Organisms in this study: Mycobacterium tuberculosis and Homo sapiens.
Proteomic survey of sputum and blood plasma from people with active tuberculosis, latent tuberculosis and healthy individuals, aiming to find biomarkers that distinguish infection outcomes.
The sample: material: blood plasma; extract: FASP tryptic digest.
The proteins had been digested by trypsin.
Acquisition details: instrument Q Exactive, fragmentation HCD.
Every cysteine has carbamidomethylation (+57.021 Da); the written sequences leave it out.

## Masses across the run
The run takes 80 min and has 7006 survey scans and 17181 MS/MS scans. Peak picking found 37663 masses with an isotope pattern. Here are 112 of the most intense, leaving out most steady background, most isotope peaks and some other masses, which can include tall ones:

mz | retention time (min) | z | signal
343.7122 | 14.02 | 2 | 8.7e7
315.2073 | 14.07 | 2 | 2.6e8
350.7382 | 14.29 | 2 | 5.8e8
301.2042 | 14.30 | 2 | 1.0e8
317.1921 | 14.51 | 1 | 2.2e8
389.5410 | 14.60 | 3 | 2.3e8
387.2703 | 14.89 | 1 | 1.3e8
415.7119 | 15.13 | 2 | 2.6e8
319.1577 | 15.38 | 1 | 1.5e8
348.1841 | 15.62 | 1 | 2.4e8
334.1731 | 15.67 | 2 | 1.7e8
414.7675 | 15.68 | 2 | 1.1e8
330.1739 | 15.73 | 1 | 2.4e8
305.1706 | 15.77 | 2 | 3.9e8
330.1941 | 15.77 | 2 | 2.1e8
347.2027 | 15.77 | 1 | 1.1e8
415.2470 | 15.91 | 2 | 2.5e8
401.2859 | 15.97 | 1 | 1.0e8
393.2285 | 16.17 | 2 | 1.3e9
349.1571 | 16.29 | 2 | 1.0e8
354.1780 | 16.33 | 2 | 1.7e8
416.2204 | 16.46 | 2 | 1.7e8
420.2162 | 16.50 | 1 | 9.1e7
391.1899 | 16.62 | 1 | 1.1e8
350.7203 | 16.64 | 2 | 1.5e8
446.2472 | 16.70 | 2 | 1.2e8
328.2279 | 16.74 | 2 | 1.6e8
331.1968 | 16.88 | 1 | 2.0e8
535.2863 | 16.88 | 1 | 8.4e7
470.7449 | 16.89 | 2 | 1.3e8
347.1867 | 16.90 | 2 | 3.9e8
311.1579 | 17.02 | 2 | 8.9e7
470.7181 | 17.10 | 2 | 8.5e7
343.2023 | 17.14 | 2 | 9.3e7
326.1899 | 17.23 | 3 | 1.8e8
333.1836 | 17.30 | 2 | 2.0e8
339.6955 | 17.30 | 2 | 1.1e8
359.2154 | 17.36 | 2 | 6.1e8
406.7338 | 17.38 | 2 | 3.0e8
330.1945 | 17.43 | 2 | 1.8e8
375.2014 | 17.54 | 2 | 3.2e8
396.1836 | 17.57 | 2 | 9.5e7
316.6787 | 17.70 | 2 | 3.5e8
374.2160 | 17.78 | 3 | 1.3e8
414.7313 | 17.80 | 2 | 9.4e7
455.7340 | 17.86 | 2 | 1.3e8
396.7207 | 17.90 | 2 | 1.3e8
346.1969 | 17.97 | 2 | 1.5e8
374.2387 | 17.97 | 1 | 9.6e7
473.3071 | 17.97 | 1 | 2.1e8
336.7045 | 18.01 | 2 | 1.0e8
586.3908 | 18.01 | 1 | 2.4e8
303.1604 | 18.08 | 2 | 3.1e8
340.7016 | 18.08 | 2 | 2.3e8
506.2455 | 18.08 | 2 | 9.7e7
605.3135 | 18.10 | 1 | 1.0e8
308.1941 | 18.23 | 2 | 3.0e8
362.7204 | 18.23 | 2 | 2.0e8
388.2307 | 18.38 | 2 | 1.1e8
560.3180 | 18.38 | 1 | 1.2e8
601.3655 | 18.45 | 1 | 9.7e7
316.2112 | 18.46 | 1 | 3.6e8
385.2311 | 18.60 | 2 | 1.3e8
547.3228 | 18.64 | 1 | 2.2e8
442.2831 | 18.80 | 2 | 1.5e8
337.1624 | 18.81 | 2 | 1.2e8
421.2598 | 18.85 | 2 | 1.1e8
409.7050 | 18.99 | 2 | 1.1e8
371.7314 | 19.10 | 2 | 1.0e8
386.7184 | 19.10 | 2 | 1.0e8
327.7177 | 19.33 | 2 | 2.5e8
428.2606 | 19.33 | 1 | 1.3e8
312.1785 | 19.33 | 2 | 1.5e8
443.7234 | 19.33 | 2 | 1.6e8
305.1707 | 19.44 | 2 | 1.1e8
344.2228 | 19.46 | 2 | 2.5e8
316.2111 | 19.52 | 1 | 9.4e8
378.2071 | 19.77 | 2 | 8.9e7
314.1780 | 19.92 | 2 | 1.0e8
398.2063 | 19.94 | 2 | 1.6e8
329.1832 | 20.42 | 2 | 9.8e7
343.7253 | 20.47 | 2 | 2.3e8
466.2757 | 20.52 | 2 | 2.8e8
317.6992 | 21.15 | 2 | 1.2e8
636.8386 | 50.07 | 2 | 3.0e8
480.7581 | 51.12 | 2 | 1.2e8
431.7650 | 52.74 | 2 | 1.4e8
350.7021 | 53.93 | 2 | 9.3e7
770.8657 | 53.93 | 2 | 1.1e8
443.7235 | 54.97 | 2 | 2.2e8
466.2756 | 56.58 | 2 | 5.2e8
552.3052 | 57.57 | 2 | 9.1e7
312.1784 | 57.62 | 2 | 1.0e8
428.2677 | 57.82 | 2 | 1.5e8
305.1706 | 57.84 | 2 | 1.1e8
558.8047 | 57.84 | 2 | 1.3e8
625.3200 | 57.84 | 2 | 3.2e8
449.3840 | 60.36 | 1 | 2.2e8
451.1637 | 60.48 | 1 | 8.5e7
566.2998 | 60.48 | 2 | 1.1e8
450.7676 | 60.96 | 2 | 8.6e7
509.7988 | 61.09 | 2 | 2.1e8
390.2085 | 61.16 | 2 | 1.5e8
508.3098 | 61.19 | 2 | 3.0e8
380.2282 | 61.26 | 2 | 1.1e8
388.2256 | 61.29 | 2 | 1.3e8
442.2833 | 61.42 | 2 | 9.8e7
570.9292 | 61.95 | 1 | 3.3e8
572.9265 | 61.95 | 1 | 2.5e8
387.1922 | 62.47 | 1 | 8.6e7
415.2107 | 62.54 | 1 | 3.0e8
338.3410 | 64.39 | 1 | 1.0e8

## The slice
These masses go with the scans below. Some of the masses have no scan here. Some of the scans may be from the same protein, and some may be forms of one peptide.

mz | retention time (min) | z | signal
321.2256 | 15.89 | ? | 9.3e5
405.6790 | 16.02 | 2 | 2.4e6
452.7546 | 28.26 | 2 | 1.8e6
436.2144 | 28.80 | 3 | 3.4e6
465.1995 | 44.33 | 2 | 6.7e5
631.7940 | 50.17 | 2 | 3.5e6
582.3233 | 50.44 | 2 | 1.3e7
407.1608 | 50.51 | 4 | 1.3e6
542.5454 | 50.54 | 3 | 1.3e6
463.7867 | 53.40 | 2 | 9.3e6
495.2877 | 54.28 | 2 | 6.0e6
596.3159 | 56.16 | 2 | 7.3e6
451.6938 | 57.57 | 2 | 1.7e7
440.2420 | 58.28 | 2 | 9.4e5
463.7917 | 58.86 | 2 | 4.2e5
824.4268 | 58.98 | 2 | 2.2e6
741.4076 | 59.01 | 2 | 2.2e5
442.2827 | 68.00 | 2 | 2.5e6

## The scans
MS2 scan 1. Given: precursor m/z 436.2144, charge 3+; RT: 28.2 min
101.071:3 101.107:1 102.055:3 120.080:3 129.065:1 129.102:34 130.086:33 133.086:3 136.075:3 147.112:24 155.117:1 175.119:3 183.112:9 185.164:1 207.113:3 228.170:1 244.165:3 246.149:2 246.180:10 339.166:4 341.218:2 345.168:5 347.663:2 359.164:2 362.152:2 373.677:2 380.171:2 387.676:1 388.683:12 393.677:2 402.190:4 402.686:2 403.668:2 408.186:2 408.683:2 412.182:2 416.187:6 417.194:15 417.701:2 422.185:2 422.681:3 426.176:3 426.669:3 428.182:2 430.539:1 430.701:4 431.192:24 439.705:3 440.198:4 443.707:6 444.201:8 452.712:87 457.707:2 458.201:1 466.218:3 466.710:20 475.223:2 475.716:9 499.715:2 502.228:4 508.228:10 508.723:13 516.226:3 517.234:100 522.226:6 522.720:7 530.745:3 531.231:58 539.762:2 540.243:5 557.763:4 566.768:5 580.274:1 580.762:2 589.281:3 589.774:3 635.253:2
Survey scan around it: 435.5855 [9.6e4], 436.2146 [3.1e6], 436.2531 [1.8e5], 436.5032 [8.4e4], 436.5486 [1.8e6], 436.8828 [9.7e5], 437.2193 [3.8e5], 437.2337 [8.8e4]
Call: no reliable match

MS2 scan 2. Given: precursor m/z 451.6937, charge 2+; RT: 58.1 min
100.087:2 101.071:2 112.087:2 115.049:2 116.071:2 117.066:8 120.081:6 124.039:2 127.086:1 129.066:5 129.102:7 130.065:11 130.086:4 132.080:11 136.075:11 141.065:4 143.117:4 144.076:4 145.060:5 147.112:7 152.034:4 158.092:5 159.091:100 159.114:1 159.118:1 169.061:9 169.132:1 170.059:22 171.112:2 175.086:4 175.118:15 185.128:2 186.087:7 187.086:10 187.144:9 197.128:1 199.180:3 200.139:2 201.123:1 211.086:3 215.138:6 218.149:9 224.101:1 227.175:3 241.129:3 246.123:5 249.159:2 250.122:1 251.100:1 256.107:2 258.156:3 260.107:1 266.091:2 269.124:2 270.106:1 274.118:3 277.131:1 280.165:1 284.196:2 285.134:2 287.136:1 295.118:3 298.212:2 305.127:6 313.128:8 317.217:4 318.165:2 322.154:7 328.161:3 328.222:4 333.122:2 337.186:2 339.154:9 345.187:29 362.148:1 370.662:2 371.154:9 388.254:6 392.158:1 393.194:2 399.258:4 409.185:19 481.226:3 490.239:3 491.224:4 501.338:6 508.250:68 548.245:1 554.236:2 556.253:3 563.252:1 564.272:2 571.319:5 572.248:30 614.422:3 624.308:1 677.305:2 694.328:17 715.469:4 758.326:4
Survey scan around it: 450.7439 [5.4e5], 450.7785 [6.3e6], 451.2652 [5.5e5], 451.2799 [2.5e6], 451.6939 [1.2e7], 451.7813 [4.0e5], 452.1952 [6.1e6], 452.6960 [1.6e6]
Call: GSWYSM(ox)R
Posterior probability: 99%
Other candidates: -
Peaks accounted for: 112.09 imm R-NH3, 117.07 a2, 136.08 imm Y, 145.06 b2, 158.09 y1-NH3, 159.09 imm W, 175.12 y1, 258.16 y2-CH4SO, 305.13 y2-NH3, 313.13 b3-H2O, 322.15 y2, 345.19 y3-CH4SO, 370.66 y5-H2O^2+, 371.15 y5-NH3^2+, 392.16 y3-NH3, 409.19 y3, 508.25 y4-CH4SO, 554.24 y4-H2O, 572.25 y4, 694.33 y5-CH4SO, 758.33 y5

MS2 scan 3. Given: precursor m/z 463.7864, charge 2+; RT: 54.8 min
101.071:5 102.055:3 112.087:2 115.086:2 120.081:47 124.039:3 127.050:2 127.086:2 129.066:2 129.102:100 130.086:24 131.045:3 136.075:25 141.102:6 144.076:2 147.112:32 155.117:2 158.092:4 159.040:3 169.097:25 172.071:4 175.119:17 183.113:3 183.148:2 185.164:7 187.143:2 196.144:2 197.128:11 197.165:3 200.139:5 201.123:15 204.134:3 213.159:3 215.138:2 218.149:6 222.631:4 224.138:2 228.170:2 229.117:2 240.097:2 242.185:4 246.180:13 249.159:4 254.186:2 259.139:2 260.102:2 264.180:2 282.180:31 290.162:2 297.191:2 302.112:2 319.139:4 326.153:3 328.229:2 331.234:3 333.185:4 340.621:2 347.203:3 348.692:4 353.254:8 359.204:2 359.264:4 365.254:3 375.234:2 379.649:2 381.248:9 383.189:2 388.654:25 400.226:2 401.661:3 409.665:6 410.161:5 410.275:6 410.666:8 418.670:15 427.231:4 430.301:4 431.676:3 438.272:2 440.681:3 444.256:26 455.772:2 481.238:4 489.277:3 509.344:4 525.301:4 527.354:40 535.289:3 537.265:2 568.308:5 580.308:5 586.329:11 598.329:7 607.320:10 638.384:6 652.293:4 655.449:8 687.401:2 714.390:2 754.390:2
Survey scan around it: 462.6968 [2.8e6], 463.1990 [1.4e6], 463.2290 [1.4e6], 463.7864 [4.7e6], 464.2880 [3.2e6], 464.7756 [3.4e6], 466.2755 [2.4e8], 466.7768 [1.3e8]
Call: (carb)-DLKPAIVK
Posterior probability: 90%
Other candidates: -
Peaks accounted for: 129.10 y1-H2O, 130.09 y1-NH3, 131.05 a1, 147.11 y1, 159.04 b1, 228.17 y2-H2O, 246.18 y2, 264.18 y5^2+, 328.23 y6^2+, 359.26 y3, 383.19 b3-NH3, 430.30 y4, 527.35 y5, 568.31 b5, 655.45 y6

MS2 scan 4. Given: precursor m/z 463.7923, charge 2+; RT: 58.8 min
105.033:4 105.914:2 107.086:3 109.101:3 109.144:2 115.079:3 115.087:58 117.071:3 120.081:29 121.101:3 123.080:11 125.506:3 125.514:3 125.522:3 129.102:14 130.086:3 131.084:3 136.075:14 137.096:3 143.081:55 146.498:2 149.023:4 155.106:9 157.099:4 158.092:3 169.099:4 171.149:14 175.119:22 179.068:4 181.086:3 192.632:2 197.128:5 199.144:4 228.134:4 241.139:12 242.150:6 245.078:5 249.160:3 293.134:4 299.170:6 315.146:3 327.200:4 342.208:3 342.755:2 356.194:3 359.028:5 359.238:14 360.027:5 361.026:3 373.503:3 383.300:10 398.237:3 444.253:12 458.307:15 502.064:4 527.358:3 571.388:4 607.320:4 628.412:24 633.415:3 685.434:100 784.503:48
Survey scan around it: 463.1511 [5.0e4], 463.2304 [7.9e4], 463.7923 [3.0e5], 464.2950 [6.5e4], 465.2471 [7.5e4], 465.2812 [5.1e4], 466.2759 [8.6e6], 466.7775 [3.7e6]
Call: (carb)-VVGGLVALR
Posterior probability: 90%
Other candidates: -
Peaks accounted for: 115.09 a1, 143.08 b1, 158.09 y1-NH3, 175.12 y1, 228.13 GGL internal, 242.15 b2, 299.17 b3, 327.20 VGGL internal, 342.21 y3-NH3, 356.19 b4, 359.24 y3, 458.31 y4, 571.39 y5, 628.41 y6, 685.43 y7, 784.50 y8

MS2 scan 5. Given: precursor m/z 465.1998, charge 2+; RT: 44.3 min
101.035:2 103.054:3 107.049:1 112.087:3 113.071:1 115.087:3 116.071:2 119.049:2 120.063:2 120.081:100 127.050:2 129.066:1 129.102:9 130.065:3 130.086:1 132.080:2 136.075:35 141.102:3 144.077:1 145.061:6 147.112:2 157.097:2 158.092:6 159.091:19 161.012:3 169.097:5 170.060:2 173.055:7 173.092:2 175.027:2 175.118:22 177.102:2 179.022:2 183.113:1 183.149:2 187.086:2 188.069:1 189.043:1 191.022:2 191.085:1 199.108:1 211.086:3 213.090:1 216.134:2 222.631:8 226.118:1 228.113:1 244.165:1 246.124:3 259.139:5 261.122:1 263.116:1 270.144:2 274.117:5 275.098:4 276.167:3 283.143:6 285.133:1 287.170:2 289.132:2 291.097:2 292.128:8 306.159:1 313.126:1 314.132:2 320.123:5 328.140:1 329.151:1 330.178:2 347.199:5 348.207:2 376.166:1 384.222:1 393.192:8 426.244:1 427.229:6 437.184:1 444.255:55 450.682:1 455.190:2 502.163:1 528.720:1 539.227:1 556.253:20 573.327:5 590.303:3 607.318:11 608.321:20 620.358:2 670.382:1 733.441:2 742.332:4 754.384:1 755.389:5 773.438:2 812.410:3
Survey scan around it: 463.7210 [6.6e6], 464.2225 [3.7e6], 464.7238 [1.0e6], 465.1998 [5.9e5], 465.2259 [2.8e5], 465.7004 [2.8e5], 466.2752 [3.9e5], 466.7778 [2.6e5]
Call: (carb)-GSWYSMR
Posterior probability: 85%
Other candidates: anything else, 15%
Peaks accounted for: 101.04 b1, 112.09 imm R-NH3, 136.08 imm Y, 158.09 y1-NH3, 159.09 imm W, 175.12 y1, 188.07 b2, 289.13 y2-NH3, 306.16 y2, 376.17 y3-NH3, 393.19 y3, 437.18 SWY internal, 539.23 y4-NH3, 556.25 y4, 742.33 y5

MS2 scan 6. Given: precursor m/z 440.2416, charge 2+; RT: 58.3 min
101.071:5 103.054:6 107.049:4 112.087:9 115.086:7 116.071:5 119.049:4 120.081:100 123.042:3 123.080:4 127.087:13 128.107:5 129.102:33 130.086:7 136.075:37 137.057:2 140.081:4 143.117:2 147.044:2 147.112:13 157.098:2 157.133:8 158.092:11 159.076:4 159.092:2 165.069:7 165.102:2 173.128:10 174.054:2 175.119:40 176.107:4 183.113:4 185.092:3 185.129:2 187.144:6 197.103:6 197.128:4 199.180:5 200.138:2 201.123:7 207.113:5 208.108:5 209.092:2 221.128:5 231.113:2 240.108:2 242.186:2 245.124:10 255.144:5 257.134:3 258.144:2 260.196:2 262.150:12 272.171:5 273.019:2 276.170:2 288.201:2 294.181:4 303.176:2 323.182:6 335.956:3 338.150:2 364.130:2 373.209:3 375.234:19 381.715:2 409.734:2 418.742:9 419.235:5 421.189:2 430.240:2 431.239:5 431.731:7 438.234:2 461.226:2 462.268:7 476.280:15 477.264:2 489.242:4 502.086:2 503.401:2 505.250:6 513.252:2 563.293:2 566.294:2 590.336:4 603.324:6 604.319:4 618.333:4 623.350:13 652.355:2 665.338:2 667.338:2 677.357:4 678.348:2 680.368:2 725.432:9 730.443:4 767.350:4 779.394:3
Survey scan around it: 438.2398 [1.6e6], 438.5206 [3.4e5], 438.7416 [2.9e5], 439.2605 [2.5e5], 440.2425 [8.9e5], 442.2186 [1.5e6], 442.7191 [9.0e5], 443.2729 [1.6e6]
Call: (carb)-GRFTISR
Posterior probability: 80%
Other candidates: anything else, 20%
Peaks accounted for: 112.09 imm R-NH3, 120.08 imm F, 158.09 y1-NH3, 175.12 y1, 240.11 b2-NH3, 245.12 y2-NH3, 257.13 b2, 262.15 y2, 303.18 y5-H2O^2+, 375.23 y3, 381.72 y6-NH3^2+, 431.24 precursor-H2O^2+, 431.73 precursor-NH3^2+, 476.28 y4, 505.25 b4, 590.34 a5, 618.33 b5, 623.35 y5

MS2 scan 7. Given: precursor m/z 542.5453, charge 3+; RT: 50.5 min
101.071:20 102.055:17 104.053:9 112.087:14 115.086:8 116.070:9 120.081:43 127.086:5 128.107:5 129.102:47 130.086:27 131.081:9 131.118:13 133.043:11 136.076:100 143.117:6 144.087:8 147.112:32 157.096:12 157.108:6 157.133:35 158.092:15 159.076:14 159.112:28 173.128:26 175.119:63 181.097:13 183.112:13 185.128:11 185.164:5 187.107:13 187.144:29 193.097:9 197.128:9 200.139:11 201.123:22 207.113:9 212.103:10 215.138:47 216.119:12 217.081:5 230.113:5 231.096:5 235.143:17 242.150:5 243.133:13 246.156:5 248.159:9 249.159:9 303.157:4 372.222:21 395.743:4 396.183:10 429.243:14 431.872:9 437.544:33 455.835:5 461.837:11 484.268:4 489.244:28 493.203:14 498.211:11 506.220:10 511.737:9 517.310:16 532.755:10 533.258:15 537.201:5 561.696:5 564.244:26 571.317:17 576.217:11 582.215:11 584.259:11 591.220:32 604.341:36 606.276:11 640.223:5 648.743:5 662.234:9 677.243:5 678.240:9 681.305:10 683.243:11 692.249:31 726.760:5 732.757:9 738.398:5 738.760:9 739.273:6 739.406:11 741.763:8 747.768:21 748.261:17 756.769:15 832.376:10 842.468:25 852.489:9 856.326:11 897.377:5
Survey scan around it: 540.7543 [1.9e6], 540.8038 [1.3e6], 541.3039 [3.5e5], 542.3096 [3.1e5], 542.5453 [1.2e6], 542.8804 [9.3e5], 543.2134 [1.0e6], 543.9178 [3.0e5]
Call: LESDVSAQMEYCR with a calcium ion in place of two protons (+37.947 Da); the site is not settled
Posterior probability: 90%
Other candidates: -
Peaks accounted for: 101.07 imm Q, 102.06 imm E, 104.05 imm M, 112.09 imm R-NH3, 133.04 imm C(cam), 136.08 imm Y, 157.11 y1-H2O, 158.09 y1-NH3, 175.12 y1, 215.14 a2, 243.13 b2, 461.84 y11^3+, 498.21 y3, 582.22 y9-H2O^2+, 591.22 y9^2+, 640.22 y10-NH3^2+, 683.24 y11-H2O^2+, 692.25 y11^2+, 747.77 y12-H2O^2+, 748.26 y12-NH3^2+, 756.77 y12^2+

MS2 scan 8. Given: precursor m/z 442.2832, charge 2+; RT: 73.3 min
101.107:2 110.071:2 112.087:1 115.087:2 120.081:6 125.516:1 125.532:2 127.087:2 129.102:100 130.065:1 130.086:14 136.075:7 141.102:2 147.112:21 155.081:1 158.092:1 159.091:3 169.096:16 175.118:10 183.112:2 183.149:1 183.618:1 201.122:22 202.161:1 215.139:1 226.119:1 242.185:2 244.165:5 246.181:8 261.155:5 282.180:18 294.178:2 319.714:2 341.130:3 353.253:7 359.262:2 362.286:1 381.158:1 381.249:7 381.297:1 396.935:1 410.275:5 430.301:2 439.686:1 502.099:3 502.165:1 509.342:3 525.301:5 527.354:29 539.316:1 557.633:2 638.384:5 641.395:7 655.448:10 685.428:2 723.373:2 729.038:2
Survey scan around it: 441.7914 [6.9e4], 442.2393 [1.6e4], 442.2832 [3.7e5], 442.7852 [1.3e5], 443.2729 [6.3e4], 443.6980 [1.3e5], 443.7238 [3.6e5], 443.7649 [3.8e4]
Relative to scan 3, this peptide measures about 43.01 Da lighter. The peaks in common include that scan's y1, y2, y3, y4, y5 and y6. Shifted by that mass: that scan's b5 to 525.30.
Call: DLKPAIVK
Posterior probability: 99%
Other candidates: -
Peaks accounted for: 101.11 imm K, 129.10 y1-H2O, 130.09 y1-NH3, 147.11 y1, 201.12 a2, 246.18 y2, 282.18 PAI internal, 319.71 y6-NH3^2+, 359.26 y3, 381.25 PAIV internal, 410.28 LKPA internal, 430.30 y4, 525.30 b5, 527.35 y5, 638.38 b6, 655.45 y6

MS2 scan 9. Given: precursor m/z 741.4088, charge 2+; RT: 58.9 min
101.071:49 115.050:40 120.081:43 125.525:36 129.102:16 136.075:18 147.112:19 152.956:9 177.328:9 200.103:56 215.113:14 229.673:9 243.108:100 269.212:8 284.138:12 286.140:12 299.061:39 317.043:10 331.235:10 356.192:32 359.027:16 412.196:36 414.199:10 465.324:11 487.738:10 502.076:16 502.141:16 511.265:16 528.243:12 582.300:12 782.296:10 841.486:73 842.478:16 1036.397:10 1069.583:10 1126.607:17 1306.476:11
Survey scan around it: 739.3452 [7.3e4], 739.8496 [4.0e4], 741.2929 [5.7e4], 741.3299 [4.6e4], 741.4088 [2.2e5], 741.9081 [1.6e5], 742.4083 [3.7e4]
Call: (carb)-AQLGDLPWQVAIK
Posterior probability: 85%
Other candidates: anything else, 15%
Peaks accounted for: 101.07 imm Q, 115.05 b1, 129.10 y1-H2O, 147.11 y1, 215.11 a2, 243.11 b2, 286.14 LGD internal, 331.24 y3, 356.19 b3, 412.20 PWQ internal, 414.20 QLGD internal, 511.27 PWQV internal, 528.24 b5, 582.30 PWQVA internal, 841.49 y7, 1069.58 y9, 1126.61 y10

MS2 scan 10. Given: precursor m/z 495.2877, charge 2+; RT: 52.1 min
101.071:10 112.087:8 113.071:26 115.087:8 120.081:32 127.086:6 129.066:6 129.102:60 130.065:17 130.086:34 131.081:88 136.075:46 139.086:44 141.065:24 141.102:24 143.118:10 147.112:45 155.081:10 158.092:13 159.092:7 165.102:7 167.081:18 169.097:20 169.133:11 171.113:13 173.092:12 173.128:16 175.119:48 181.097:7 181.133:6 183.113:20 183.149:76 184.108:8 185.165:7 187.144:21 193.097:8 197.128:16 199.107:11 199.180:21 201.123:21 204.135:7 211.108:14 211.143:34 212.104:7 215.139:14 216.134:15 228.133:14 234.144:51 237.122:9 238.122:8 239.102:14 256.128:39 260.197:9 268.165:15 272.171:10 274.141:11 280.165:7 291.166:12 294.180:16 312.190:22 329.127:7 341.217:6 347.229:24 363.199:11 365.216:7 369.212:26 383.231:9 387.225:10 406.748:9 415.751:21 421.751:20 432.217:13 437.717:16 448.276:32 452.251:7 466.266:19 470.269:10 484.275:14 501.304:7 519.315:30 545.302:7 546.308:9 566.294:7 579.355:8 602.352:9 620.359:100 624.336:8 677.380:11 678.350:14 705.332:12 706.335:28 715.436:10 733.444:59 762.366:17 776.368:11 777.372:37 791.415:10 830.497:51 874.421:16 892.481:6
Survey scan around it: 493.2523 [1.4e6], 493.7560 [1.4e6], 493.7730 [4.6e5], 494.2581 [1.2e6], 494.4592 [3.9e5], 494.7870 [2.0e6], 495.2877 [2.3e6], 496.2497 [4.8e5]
Call: VVDVGATSLK isolated at M+1
Posterior probability: 85%
Other candidates: anything else, 15%
Peaks accounted for: 129.10 y1-H2O, 130.09 y1-NH3, 147.11 y1, 181.13 b2-H2O, 260.20 y2, 347.23 y3, 448.28 y4, 452.25 b5-H2O, 501.30 y5-H2O, 519.32 y5, 624.34 b7-H2O

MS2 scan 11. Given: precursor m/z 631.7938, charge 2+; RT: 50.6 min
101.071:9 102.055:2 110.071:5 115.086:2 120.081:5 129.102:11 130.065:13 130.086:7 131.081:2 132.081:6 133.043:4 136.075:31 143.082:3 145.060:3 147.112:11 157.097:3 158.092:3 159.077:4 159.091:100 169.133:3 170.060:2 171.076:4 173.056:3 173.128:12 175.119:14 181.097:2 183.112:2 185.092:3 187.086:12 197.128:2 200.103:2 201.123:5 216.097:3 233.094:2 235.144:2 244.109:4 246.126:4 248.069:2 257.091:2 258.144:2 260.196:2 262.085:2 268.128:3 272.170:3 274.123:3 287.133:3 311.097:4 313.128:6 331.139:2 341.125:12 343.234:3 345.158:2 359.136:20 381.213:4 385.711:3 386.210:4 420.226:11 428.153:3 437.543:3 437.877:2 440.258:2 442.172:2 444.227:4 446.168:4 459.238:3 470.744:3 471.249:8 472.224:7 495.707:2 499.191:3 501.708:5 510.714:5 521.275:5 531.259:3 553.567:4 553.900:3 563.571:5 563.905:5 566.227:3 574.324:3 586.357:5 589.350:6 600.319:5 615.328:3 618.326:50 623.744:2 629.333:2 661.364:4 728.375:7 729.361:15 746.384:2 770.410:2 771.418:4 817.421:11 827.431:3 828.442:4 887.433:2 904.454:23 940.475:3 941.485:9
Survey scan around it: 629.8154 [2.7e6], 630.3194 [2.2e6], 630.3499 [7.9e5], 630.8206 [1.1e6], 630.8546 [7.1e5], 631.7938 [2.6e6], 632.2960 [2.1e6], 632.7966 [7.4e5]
Call: DGWSAQPTCIK
Posterior probability: 99%
Other candidates: -
Peaks accounted for: 101.07 imm Q, 129.10 y1-H2O, 130.09 y1-NH3, 131.08 SA-CO internal, 133.04 imm C(cam), 145.06 a2, 147.11 y1, 159.08 SA internal, 159.09 imm W, 173.06 b2, 200.10 AQ internal, 244.11 GW internal, 246.13 CI-CO internal, 260.20 y2, 262.09 TC internal, 274.12 CI internal, 287.13 SAQ internal, 331.14 a3, 341.13 b3-H2O, 359.14 b3, 420.23 y3, 428.15 b4-H2O, 446.17 b4, 472.22 PTCI internal, 499.19 b5-H2O, 521.28 y4, 600.32 y5-H2O, 618.33 y5, 728.38 y6-H2O, 729.36 y6-NH3, 746.38 y6, 817.42 y7, 887.43 y8-NH3, 904.45 y8

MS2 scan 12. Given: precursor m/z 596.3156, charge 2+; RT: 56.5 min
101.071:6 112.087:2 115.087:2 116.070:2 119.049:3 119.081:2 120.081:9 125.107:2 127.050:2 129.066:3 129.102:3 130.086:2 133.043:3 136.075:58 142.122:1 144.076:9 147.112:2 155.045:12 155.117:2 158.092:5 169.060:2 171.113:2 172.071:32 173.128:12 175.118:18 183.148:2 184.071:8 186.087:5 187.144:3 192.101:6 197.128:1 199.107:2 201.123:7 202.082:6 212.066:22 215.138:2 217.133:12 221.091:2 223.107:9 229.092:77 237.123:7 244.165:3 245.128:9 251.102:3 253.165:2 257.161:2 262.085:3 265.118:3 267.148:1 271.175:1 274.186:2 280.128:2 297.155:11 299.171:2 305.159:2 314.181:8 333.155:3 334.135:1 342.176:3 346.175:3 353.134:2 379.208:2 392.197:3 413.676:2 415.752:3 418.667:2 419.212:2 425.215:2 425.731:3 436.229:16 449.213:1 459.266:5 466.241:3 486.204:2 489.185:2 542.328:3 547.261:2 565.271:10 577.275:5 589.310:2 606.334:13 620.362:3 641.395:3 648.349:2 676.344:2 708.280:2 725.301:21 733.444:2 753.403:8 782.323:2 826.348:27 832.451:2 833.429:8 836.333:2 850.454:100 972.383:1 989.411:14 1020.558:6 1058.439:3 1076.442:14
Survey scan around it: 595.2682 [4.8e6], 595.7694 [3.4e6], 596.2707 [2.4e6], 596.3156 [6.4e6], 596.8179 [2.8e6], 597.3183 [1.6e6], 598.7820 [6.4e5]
Call: (carb)-QGIPFFGQVR
Posterior probability: 85%
Other candidates: anything else, 15%
Peaks accounted for: 101.07 imm Q, 112.09 imm R-NH3, 120.08 imm F, 144.08 a1, 158.09 y1-NH3, 171.11 GI internal, 172.07 b1, 175.12 y1, 186.09 GQ internal, 212.07 b2-NH3, 217.13 PF-CO internal, 229.09 b2, 245.13 PF internal, 257.16 y2-NH3, 274.19 y2, 314.18 a3, 333.16 FGQ internal, 342.18 b3, 392.20 PFF internal, 425.73 y7^2+, 459.27 y4, 577.28 PFFGQ internal, 589.31 y5-NH3, 606.33 y5, 676.34 PFFGQV internal, 753.40 y6, 833.43 y7-NH3, 850.45 y7, 1020.56 y9

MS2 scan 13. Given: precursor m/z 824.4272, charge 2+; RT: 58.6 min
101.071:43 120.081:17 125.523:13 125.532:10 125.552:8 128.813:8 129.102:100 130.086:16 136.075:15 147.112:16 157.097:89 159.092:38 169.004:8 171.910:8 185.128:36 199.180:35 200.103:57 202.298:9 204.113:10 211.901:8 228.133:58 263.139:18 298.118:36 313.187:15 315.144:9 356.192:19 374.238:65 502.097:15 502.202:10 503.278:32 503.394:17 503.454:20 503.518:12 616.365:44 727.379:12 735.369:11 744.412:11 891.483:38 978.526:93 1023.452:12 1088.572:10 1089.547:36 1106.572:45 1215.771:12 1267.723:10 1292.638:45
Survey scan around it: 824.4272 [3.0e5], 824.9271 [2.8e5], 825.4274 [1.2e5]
Call: (carb)-IAQWQSFQLEGGLK
Posterior probability: 85%
Other candidates: anything else, 15%
Peaks accounted for: 101.07 imm Q, 120.08 imm F, 129.10 a1, 130.09 y1-NH3, 147.11 y1, 157.10 b1, 159.09 imm W, 200.10 AQ internal, 228.13 b2, 315.14 QW internal, 356.19 b3, 374.24 y4, 503.28 y5, 616.37 y6, 744.41 y7, 891.48 y8, 978.53 y9, 1088.57 y10-H2O, 1089.55 y10-NH3, 1106.57 y10, 1292.64 y11

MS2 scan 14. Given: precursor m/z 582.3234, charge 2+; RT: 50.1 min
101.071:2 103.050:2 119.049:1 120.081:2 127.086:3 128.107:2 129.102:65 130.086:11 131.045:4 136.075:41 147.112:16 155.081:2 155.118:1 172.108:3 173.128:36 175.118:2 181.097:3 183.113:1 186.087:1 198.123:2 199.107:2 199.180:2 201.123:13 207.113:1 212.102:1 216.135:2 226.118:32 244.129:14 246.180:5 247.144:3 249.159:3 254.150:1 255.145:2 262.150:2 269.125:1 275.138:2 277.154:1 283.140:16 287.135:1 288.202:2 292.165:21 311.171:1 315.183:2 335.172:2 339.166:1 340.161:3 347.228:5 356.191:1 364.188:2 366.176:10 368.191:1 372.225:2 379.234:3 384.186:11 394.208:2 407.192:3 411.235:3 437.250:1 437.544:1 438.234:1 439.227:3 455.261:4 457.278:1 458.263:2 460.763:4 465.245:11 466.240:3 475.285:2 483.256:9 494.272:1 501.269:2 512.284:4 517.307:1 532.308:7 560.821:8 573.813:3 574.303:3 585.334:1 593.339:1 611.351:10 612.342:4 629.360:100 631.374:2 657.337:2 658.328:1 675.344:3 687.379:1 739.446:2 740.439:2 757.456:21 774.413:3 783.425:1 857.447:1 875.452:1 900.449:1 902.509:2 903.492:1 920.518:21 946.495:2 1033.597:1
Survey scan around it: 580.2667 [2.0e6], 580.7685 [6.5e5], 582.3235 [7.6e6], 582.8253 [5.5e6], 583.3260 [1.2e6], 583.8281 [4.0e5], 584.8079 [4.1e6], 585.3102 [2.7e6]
Call: (carb)-SIYKPGQTVK
Posterior probability: 90%
Other candidates: -
Peaks accounted for: 101.07 imm Q, 103.05 a1, 127.09 PG-CO internal, 129.10 y1-H2O, 130.09 y1-NH3, 131.05 b1, 136.08 imm Y, 147.11 y1, 155.08 PG internal, 173.13 TV-CO internal, 183.11 TV-H2O internal, 186.09 GQ internal, 201.12 TV internal, 216.14 a2, 226.12 b2-H2O, 244.13 b2, 246.18 y2, 249.16 IY-CO internal, 269.13 GQT-H2O internal, 277.15 IY internal, 283.14 PGQ internal, 287.14 GQT internal, 292.17 YK internal, 315.18 y6^2+, 347.23 y3, 379.23 y7^2+, 384.19 PGQT internal, 407.19 b3, 411.24 KPGQ internal, 457.28 y4-H2O, 458.26 y4-NH3, 460.76 y8^2+, 475.29 y4, 483.26 PGQTV internal, 517.31 y9^2+, 532.31 y5, 573.81 precursor-NH3^2+, 611.35 y6-H2O, 629.36 y6, 739.45 y7-H2O, 757.46 y7, 900.45 b8-H2O, 902.51 y8-H2O, 903.49 y8-NH3, 920.52 y8, 1033.60 y9

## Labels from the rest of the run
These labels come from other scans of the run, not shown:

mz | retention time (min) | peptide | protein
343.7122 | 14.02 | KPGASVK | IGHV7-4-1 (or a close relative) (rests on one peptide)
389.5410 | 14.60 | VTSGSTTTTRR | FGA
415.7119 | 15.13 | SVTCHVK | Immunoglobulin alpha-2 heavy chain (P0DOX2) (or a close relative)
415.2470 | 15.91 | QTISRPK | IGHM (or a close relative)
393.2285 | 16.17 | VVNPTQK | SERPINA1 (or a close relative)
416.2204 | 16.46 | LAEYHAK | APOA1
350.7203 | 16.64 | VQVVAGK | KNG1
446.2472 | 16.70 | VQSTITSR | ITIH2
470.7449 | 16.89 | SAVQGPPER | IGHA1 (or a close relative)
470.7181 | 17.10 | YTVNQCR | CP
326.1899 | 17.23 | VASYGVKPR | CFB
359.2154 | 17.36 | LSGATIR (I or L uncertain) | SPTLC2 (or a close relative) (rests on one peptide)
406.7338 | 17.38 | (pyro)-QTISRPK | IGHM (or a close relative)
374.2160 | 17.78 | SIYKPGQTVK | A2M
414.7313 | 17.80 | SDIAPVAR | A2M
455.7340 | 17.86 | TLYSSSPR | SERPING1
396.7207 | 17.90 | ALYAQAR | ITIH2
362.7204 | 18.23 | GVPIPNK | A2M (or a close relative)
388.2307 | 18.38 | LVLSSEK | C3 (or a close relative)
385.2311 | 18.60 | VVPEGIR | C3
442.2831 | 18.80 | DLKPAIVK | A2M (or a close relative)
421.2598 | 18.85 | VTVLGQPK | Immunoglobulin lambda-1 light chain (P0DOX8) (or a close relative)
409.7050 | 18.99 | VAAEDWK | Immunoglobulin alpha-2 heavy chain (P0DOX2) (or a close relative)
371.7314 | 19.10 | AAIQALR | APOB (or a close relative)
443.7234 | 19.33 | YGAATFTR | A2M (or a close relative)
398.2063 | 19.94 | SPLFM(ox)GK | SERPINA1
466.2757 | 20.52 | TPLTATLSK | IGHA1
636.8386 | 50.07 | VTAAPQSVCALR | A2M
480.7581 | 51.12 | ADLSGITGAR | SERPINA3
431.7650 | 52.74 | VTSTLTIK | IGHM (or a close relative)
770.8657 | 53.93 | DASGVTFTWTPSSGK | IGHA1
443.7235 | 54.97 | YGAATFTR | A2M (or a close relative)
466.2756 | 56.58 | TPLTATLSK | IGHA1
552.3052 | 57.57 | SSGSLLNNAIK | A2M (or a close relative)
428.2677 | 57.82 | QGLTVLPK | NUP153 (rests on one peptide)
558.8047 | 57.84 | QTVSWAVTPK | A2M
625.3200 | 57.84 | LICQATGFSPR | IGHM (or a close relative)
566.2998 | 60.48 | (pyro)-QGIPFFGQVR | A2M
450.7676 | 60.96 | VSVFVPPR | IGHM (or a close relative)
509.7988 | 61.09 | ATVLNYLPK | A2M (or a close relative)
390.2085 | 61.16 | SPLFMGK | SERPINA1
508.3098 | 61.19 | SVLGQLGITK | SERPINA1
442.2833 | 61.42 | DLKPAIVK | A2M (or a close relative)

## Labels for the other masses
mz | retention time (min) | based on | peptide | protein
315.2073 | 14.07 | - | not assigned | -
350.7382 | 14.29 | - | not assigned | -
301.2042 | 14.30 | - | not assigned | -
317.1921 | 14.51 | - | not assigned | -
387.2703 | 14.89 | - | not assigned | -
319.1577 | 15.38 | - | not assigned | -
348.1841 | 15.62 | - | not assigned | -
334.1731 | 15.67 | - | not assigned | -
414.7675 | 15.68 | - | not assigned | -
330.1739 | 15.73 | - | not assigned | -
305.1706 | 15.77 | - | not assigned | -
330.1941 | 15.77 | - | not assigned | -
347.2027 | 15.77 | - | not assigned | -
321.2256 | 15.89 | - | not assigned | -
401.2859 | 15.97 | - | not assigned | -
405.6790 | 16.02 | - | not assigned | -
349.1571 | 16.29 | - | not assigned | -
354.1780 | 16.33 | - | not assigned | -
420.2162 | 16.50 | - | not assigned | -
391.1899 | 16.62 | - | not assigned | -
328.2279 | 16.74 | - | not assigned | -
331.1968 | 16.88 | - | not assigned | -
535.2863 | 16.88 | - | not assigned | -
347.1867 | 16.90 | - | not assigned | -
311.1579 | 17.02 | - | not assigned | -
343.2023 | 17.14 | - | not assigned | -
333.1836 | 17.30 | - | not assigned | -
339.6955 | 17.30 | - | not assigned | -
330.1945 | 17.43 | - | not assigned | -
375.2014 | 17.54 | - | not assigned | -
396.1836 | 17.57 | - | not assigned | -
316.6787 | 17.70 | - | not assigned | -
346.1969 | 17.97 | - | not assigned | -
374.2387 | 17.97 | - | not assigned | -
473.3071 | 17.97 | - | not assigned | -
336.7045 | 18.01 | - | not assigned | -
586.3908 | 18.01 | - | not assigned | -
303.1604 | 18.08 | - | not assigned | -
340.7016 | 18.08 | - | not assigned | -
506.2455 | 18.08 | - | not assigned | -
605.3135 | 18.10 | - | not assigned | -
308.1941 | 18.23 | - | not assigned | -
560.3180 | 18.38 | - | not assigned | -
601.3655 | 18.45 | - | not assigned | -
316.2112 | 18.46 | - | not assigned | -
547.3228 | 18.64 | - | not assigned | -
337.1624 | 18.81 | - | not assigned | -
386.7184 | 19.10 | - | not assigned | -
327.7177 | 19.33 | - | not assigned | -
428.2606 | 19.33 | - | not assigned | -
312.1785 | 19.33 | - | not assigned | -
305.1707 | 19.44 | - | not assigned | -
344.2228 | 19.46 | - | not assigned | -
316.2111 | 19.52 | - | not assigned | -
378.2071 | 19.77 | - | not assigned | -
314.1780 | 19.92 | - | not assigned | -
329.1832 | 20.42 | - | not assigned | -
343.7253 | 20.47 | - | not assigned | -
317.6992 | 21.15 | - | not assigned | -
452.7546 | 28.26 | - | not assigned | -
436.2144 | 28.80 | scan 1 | not assigned | -
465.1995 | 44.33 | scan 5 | (carb)-GSWYSMR | FGB
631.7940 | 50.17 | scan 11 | DGWSAQPTCIK | CFH
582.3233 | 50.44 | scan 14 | (carb)-SIYKPGQTVK | A2M
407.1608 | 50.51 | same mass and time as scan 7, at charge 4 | LESDVSAQMEYCR with a calcium ion in place of two protons (+37.947 Da) (unlocalised) | FGB
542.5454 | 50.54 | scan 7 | LESDVSAQMEYCR and a calcium ion in place of two protons (+37.947 Da), position not fixed by the fragments | FGB
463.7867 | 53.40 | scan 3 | (carb)-DLKPAIVK | A2M (or a close relative)
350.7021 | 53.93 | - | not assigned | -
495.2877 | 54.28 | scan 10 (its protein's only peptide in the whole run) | VVDVGATSLK isolated at M+1 | RAB17 (rests on one peptide)
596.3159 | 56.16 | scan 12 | (carb)-QGIPFFGQVR | A2M
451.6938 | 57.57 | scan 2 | GSWYSM(ox)R | FGB
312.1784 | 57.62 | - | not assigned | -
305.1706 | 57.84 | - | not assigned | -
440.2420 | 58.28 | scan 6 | (carb)-GRFTISR (uncertain) | Immunoglobulin alpha-2 heavy chain (P0DOX2) (or a close relative), if the peptide is right
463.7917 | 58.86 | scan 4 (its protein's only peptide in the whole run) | (carb)-VVGGLVALR | F12 (rests on one peptide)
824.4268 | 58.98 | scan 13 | (carb)-IAQWQSFQLEGGLK | A2M
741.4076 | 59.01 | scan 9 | (carb)-AQLGDLPWQVAIK | CFI
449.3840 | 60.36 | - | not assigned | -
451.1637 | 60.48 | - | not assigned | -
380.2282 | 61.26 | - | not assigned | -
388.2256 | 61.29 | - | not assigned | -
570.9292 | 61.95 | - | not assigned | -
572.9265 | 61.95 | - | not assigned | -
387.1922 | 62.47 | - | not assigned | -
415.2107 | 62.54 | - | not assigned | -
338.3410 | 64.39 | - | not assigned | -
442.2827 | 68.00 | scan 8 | DLKPAIVK | A2M (or a close relative)

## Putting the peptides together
- Scans 2, 5 and 7: 2 peptides of Fibrinogen beta chain (FGB, P02675). These scans cover residues 212-224 and 472-478 of its 491 residues.
- Scans 3, 8, 12, 13 and 14: 4 peptides of Alpha-2-macroglobulin (A2M, P01023). These scans cover residues 136-145, 175-188, 361-370 and 1441-1448 of its 1474 residues. 1 of the peptides could also come from a close relative.